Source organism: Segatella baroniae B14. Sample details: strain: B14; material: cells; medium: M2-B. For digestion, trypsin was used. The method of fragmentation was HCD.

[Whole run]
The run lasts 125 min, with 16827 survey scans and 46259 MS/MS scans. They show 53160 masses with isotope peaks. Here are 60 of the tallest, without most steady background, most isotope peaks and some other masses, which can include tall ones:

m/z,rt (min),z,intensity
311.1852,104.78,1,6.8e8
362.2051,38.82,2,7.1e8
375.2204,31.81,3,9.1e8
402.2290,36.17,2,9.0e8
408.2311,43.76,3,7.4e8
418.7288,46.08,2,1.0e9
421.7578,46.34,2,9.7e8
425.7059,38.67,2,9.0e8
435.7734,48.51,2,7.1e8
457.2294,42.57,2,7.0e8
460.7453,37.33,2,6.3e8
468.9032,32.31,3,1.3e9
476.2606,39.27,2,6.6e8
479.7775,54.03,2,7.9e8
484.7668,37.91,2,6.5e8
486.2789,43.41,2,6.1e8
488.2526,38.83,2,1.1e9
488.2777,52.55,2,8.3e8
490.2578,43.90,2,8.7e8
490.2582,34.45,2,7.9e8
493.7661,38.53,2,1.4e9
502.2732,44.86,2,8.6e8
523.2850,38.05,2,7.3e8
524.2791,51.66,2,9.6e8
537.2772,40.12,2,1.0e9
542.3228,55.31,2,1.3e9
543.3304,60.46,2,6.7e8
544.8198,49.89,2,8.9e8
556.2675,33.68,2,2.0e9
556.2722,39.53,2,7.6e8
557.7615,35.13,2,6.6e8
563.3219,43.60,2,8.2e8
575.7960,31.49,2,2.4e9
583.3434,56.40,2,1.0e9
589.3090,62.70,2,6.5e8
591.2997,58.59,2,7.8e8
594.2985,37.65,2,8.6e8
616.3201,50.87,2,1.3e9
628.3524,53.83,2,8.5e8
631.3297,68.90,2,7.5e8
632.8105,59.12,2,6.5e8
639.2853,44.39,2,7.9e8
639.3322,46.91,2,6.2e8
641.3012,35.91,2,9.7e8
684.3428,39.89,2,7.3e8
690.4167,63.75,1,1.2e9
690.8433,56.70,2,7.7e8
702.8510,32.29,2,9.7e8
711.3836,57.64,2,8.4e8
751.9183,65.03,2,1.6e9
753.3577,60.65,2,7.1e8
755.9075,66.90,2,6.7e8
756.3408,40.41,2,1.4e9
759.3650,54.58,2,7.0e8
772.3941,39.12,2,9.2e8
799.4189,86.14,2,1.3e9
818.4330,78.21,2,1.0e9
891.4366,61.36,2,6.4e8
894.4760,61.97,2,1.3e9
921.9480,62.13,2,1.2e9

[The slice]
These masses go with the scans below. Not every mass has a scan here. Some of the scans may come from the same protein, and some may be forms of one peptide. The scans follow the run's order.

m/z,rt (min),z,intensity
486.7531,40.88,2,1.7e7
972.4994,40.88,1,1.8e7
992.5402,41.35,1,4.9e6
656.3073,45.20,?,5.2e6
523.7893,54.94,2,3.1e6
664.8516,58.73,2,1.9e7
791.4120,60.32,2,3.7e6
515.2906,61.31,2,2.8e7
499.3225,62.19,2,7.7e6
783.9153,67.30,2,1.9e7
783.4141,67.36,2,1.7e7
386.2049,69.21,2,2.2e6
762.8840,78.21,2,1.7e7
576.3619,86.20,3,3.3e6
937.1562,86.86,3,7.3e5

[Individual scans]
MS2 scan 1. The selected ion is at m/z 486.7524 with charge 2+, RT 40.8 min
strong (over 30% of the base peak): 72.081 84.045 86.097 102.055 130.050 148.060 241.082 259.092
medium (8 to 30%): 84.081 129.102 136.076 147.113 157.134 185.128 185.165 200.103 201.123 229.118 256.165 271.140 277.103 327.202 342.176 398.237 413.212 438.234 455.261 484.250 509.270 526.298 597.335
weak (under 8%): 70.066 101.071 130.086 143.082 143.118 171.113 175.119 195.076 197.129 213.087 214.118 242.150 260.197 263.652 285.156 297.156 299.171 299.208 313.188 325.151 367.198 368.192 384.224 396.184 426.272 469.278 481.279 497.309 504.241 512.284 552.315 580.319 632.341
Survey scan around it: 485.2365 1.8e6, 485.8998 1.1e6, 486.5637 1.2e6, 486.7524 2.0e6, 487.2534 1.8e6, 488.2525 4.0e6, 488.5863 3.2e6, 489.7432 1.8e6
Proposed peptide: LAAAQAAVEE, near certain, 99%
Protein: Pyruvate, phosphate dikinase (ppdK, D8DWY7, Segatella baroniae)
Matched peaks: 259.092 y2-H2O | 86.097 imm. L/I | 148.060 y1 | 72.081 imm. V | 84.045 imm. E-H2O | 102.055 imm. E | 130.050 y1-H2O | 229.118 int VE | 526.298 b6 | 271.140 int AAQ | 597.335 b7 | 185.128 b2 | 277.103 y2 | 256.165 b3 | 342.176 int AAAQ | 327.202 b4 | 157.134 a2 | 201.123 int VE-CO | 455.261 b5 | 200.103 int AQ | 438.234 b5-NH3 | 509.270 b6-NH3 | 242.150 int AAV | 101.071 imm. Q | 143.082 int AA | 214.118 int AAA | 171.113 int AV | 143.118 int AV-CO | 299.208 a4

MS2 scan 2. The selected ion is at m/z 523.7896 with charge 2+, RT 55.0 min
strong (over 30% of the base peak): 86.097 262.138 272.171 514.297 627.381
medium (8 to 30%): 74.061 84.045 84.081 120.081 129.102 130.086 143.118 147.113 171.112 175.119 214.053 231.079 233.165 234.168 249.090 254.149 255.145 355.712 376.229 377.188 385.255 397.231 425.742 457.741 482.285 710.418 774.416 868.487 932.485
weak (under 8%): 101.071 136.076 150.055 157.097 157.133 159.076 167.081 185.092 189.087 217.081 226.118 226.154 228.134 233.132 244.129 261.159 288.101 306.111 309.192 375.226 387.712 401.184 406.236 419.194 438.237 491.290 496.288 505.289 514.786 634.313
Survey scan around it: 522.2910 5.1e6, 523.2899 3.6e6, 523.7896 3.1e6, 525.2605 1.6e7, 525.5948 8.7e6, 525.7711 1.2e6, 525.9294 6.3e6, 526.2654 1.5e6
Proposed peptide: LGTM[+15.9949]IEIPR with an M+1 precursor, near certain, 99%
Protein: Pyruvate, phosphate dikinase (ppdK, D8DWY7, Segatella baroniae)
Matched peaks: 86.097 imm. L/I | 514.297 y4 | 627.381 y5 | 272.171 y2 | 385.255 y3 | 457.741 y8-H2O^2 | 171.112 b2 | 175.119 y1 | 255.145 y2-NH3 | 74.061 imm. T | 710.418 y6-CH4SO | 868.487 y8-CH4SO | 143.118 a2 | 249.090 int TM[+15.9949] | 84.045 imm. E-H2O | 355.712 y6-CH4SO^2 | 932.485 y8 | 231.079 int TM[+15.9949]-H2O | 254.149 b3-H2O | 401.184 b4-H2O | 387.712 y6^2 | 419.194 b4 | 406.236 y7-CH4SO^2 | 306.111 int GTM[+15.9949] | 491.290 precursor-CH4SO^2 | 159.076 int GT | 438.237 y7^2 | 288.101 int GTM[+15.9949]-H2O | 496.288 y4-H2O

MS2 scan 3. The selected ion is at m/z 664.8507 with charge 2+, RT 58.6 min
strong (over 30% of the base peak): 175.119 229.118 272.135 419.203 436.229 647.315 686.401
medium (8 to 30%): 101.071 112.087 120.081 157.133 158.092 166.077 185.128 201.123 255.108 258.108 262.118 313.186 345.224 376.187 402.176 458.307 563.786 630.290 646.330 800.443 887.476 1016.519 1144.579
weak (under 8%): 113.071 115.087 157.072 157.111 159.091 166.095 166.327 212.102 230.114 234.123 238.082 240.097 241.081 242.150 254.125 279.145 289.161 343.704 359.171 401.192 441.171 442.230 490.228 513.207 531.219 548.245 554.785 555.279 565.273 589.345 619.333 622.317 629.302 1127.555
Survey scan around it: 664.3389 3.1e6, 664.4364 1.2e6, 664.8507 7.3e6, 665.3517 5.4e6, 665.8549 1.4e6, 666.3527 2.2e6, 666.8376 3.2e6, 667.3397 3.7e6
Proposed peptide: ALQESNPMLGLR, near certain, 99%
Protein: Pyruvate, phosphate dikinase (ppdK, D8DWY7, Segatella baroniae)
Matched peaks: 175.119 y1 | 686.401 y6 | 157.133 a2 | 887.476 y8 | 1016.519 y9 | 563.786 y10-H2O^2 | 101.071 imm. Q | 158.092 y1-NH3 | 345.224 y3 | 185.128 b2 | 800.443 y7 | 1144.579 y10 | 112.087 imm. R-NH3 | 313.186 b3 | 458.307 y4 | 343.704 y6^2 | 1127.555 y10-NH3 | 589.345 y5 | 442.230 b4

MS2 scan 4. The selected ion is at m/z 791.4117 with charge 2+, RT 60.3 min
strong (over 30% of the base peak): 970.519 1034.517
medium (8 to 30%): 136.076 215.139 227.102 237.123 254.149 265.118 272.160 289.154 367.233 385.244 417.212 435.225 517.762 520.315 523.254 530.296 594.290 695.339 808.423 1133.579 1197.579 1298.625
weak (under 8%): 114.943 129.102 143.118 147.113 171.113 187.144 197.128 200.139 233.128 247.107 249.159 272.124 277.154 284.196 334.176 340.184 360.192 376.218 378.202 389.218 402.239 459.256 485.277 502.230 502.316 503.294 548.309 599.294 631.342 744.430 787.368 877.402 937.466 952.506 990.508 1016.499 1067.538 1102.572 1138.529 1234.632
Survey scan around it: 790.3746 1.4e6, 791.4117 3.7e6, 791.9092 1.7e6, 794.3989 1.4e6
Proposed peptide: LGITYPEITAM[+15.9949]QTK, near certain, 99%
Protein: Pyruvate, phosphate dikinase (ppdK, D8DWY7, Segatella baroniae)
Matched peaks: 1034.517 y9 | 970.519 b9-H2O | 517.762 y9^2 | 367.233 b4-H2O | 136.076 imm. Y | 695.339 y6 | 254.149 int GIT-H2O | 435.225 int GITY | 272.160 int GIT | 1197.579 y10 | 237.123 int TY-CO | 530.296 b5-H2O | 808.423 y7 | 385.244 b4 | 1133.579 y10-CH4SO | 215.139 int IT | 520.315 a5 | 1298.625 y11 | 594.290 y5 | 523.254 y4 | 227.102 int PE | 265.118 int TY | 631.342 y6-CH4SO | 284.196 b3 | 360.192 int ITY-H2O | 129.102 y1-H2O | 171.113 b2 | 937.466 y8 | 197.128 int IT-H2O | 548.309 b5 | 1234.632 y11-CH4SO | 459.256 y4-CH4SO | 599.294 y10^2 | 1016.499 y9-H2O | 247.107 int TY-H2O | 147.113 y1 | 143.118 a2 | 378.202 int ITY | 340.184 int PEI | 376.218 y3 | 187.144 int IT-CO

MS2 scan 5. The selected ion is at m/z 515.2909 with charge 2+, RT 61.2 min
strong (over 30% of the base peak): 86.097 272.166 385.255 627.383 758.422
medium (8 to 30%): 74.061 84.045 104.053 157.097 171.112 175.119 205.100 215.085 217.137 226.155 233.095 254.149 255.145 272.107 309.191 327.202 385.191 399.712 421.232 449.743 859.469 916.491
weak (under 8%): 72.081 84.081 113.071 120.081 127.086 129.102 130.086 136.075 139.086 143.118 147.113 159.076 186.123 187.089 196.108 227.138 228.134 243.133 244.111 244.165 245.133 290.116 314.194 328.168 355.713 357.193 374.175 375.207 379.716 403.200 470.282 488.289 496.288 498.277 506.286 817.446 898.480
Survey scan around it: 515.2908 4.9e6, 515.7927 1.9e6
Proposed peptide: LGTMIEIPR, near certain, 99%
Protein: Pyruvate, phosphate dikinase (ppdK, D8DWY7, Segatella baroniae)
Matched peaks: 627.383 y5 | 86.097 imm. L/I | 385.255 y3 | 916.491 y8 | 449.743 y8-H2O^2 | 171.112 b2 | 255.145 y2-NH3 | 205.100 int TM-CO | 254.149 b3-H2O | 74.061 imm. T | 175.119 y1 | 272.107 int GTM-H2O | 859.469 y7 | 84.045 imm. E-H2O | 104.053 imm. M | 233.095 int TM | 217.137 int MI-CO | 215.085 int TM-H2O | 385.191 b4-H2O | 421.232 y7-H2O^2 | 143.118 a2 | 496.288 y4-H2O | 159.076 int GT | 898.480 y8-H2O | 314.194 y5^2 | 243.133 int IE | 403.200 b4 | 506.286 precursor-H2O^2 | 290.116 int GTM | 245.133 int MI | 375.207 a4 | 374.175 int MIE | 244.165 a3 | 498.277 b5-H2O | 379.716 y6^2

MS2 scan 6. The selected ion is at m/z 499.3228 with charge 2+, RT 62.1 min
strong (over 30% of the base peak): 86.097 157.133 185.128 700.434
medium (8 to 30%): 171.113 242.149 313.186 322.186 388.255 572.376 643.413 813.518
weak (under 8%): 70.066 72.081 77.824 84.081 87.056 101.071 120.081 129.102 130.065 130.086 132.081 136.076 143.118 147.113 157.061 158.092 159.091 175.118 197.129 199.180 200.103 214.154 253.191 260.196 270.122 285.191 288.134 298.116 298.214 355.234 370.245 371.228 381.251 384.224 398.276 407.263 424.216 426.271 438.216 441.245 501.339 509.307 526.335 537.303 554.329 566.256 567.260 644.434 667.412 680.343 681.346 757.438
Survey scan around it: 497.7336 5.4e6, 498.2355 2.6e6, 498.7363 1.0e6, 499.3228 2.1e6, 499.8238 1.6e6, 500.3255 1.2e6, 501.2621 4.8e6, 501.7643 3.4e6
Proposed peptide: AILGAAIQLK, near certain, 99%
Protein: Pyruvate, phosphate dikinase (ppdK, D8DWY7, Segatella baroniae)
Matched peaks: 86.097 imm. L/I | 157.133 a2 | 185.128 b2 | 700.434 y7 | 813.518 y8 | 313.186 int AIQ | 388.255 y3 | 643.413 y6 | 242.149 int IQ | 572.376 y5 | 171.113 int LG | 501.339 y4 | 371.228 y3-NH3 | 370.245 y3-H2O | 260.196 y2 | 426.271 b5 | 200.103 int GAA | 147.113 y1 | 129.102 y1-H2O | 398.276 a5 | 355.234 b4 | 143.118 int LG-CO | 84.081 imm. K-NH3 | 298.214 b3 | 384.224 int AAIQ | 214.154 int IQ-CO | 407.263 y8^2 | 101.071 imm. Q | 130.086 y1-NH3

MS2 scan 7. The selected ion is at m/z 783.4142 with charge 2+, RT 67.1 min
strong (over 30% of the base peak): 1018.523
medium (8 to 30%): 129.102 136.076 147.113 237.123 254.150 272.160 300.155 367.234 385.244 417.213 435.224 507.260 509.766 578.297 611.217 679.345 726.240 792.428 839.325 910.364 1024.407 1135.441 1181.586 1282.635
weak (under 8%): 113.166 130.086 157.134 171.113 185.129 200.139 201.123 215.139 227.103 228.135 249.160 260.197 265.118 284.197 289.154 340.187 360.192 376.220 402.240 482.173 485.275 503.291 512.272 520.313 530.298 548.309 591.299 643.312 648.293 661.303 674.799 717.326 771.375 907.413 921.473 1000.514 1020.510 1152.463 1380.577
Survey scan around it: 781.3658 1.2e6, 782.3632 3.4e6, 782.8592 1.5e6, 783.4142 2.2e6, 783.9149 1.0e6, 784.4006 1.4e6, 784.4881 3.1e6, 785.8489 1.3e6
Compared with scan 4, the neutral mass is about 15.99 Da lighter. Shared peaks include that scan's b2, b3, b4, b5, y1 and y3. Moved by the same mass: that scan's y4 to 507.260, y5 to 578.297, y6 to 679.345, y7 to 792.428, y8 to 921.473.
Proposed peptide: LGITYPEITAMQTK, near certain, 99%
Protein: Pyruvate, phosphate dikinase (ppdK, D8DWY7, Segatella baroniae)
Matched peaks: 1018.523 y9 | 1181.586 y10 | 509.766 y9^2 | 679.345 y6 | 367.234 b4-H2O | 385.244 b4 | 1282.635 y11 | 254.150 int GIT-H2O | 272.160 int GIT | 507.260 y4 | 237.123 int TY-CO | 792.428 y7 | 435.224 int GITY | 147.113 y1 | 578.297 y5 | 136.076 imm. Y | 129.102 y1-H2O | 227.103 int PE | 520.313 a5 | 215.139 int IT | 921.473 y8 | 340.187 int PEI | 265.118 int TY | 643.312 int PEITAM | 171.113 b2 | 284.197 b3 | 376.220 y3 | 512.272 int PEITA | 130.086 y1-NH3 | 530.298 b5-H2O | 548.309 b5 | 591.299 y10^2 | 1000.514 y9-H2O

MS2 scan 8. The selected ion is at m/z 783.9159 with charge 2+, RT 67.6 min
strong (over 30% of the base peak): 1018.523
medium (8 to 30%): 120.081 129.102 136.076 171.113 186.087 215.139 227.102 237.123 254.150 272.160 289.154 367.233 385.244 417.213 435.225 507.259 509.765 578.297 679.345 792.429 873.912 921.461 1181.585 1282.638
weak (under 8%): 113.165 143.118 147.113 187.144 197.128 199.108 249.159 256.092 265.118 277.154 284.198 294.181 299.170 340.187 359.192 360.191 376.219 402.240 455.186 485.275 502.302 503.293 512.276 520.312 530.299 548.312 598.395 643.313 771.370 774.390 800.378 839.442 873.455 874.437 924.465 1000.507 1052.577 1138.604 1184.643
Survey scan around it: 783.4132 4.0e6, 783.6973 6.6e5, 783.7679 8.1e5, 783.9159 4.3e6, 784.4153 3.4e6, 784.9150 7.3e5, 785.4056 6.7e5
Proposed peptide: LGITYPEITAMQTK with an M+1 precursor, near certain, 99%
Protein: Pyruvate, phosphate dikinase (ppdK, D8DWY7, Segatella baroniae)
Matched peaks: 1018.523 y9 | 679.345 y6 | 254.150 int GIT-H2O | 1181.585 y10 | 509.765 y9^2 | 367.233 b4-H2O | 136.076 imm. Y | 1282.638 y11 | 435.225 int GITY | 272.160 int GIT | 237.123 int TY-CO | 507.259 y4 | 792.429 y7 | 215.139 int IT | 578.297 y5 | 227.102 int PE | 385.244 b4 | 129.102 y1-H2O | 171.113 b2 | 520.312 a5 | 340.187 int PEI | 265.118 int TY | 548.312 b5 | 530.299 b5-H2O | 1000.507 y9-H2O | 284.198 b3 | 643.313 int PEITAM | 147.113 y1 | 376.219 y3 | 187.144 int IT-CO | 199.108 int PE-CO | 197.128 int IT-H2O | 143.118 a2 | 359.192 y3-NH3

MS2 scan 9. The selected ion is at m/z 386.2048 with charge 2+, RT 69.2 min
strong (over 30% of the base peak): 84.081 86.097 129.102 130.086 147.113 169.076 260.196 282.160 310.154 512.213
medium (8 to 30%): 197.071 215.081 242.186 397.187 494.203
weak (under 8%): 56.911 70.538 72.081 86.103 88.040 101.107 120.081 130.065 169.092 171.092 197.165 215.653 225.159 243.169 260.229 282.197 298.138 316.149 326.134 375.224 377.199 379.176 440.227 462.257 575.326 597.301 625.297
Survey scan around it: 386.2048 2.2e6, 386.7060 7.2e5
Proposed peptide: NANPN[+0.9840]LK, likely, 70% or anything else, long shot, 30%
Protein: Pyruvate, phosphate dikinase (ppdK, D8DWY7, Segatella baroniae), if the peptide is right
Matched peaks: 512.213 b5 | 147.113 y1 | 129.102 y1-H2O | 260.196 y2 | 84.081 imm. K-NH3 | 130.086 y1-NH3 | 86.097 imm. L/I | 397.187 b4 | 494.203 b5-H2O | 242.186 y2-H2O | 243.169 y2-NH3 | 101.107 imm. K | 379.176 b4-H2O | 597.301 a6 | 625.297 b6 | 377.199 precursor-H2O^2 | 375.224 y3

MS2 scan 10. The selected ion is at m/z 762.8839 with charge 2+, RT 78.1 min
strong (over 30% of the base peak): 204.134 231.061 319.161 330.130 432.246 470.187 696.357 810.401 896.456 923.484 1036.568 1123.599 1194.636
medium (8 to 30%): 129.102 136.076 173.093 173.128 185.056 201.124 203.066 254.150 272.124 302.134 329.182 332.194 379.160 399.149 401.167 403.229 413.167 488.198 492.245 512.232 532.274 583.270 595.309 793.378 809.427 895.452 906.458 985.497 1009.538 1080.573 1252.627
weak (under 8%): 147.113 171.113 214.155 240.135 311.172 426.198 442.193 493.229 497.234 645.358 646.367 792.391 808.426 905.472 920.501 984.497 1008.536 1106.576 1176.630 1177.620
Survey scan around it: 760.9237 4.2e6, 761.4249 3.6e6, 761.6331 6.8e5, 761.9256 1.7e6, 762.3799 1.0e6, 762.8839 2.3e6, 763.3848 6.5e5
Proposed peptide: DDVASILNTYIDGK with an M+1 precursor, near certain, 99%
Protein: Pyruvate, phosphate dikinase (ppdK, D8DWY7, Segatella baroniae)
Matched peaks: 330.130 b3 | 923.484 y8 | 1123.599 y10 | 810.401 y7 | 231.061 b2 | 1194.636 y11 | 319.161 y3 | 470.187 b5-H2O | 432.246 y4 | 1036.568 y9 | 696.357 y6 | 204.134 y2 | 595.309 y5 | 401.167 b4 | 302.134 a3 | 583.270 b6-H2O | 203.066 a2 | 488.198 b5 | 129.102 y1-H2O | 793.378 y7-NH3 | 173.128 int SI-CO | 329.182 int LNT | 492.245 int LNTY | 136.076 imm. Y | 379.160 int NTY | 906.458 y8-NH3 | 201.124 int SI | 1177.620 y11-NH3 | 171.113 int VA | 147.113 y1 | 1106.576 y10-NH3 | 792.391 y7-H2O | 905.472 y8-H2O | 311.172 int LNT-H2O | 493.229 int TYID | 1176.630 y11-H2O

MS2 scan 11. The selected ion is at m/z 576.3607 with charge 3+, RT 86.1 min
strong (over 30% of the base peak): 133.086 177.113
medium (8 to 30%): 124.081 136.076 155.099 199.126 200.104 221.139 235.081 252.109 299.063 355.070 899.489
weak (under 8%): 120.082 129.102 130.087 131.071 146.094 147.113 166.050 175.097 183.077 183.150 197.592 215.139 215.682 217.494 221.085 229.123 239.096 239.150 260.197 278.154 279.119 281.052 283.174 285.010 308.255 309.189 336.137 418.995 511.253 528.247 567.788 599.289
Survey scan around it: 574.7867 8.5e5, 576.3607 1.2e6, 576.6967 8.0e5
Proposed peptide: unknown

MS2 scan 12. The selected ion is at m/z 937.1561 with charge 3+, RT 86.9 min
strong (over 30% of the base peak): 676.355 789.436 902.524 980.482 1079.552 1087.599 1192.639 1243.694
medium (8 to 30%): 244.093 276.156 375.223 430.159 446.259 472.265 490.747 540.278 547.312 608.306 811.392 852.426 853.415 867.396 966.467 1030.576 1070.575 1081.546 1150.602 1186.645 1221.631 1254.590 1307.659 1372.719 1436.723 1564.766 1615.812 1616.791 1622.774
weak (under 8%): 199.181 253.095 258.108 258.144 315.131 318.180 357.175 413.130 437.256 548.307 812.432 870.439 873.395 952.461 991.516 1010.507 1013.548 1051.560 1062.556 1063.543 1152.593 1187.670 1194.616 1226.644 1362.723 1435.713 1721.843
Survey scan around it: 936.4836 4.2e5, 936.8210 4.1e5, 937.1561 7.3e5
Proposed peptide: ILEHDPFQVLDQEGVGQLIETAVEK with an M+2 precursor, near certain, 99%
Protein: Pyruvate, phosphate dikinase (ppdK, D8DWY7, Segatella baroniae)
Matched peaks: 1087.599 y10 | 1079.552 b9 | 980.482 b8 | 1243.694 y12 | 789.436 y7 | 1192.639 b10 | 902.524 y8 | 676.355 y6 | 1307.659 b11 | 608.306 b5 | 547.312 y5 | 852.426 b7 | 490.747 b8^2 | 540.278 b9^2 | 1372.719 y13 | 446.259 y4 | 375.223 y3 | 1030.576 y9 | 1186.645 y11 | 1615.812 y15 | 1436.723 b12 M+1 | 1564.766 b13 | 811.392 b14^2 | 1070.575 y10-NH3 | 430.159 int DQEG | 276.156 y2 | 244.093 int DQ | 1226.644 y22^2 | 1051.560 a9 | 1013.548 y9-NH3 | 1435.713 b12 | 357.175 int LDQ | 315.131 int QEG | 258.144 y2-H2O | 199.181 a2 | 258.108 int QE | 253.095 int HD

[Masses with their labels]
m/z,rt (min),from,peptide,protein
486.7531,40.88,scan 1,LAAAQAAVEE,ppdK
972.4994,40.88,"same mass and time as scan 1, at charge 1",LAAAQAAVEE,ppdK
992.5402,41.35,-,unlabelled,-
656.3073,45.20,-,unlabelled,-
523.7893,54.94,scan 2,LGTM[+15.9949]IEIPR with an M+1 precursor,ppdK
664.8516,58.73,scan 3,ALQESNPMLGLR,ppdK
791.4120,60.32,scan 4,LGITYPEITAM[+15.9949]QTK,ppdK
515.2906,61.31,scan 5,LGTMIEIPR,ppdK
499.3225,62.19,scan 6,AILGAAIQLK,ppdK
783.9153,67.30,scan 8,LGITYPEITAMQTK with an M+1 precursor,ppdK
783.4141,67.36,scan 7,LGITYPEITAMQTK,ppdK
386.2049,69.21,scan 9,NANPN[+0.9840]LK (uncertain),"ppdK, if the peptide is right"
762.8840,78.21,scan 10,DDVASILNTYIDGK with an M+1 precursor,ppdK
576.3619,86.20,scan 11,unlabelled,-
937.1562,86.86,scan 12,ILEHDPFQVLDQEGVGQLIETAVEK with an M+2 precursor,ppdK

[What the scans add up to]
- Scans 1, 2, 3, 4, 5, 6, 7, 8, 10 and 12: 7 peptides of Pyruvate, phosphate dikinase (ppdK, D8DWY7, Segatella baroniae). These scans cover residues 688-699, 703-726, 773-781, 813-851 and 897-906 of its 906 residues. Scan 9 may belong here too.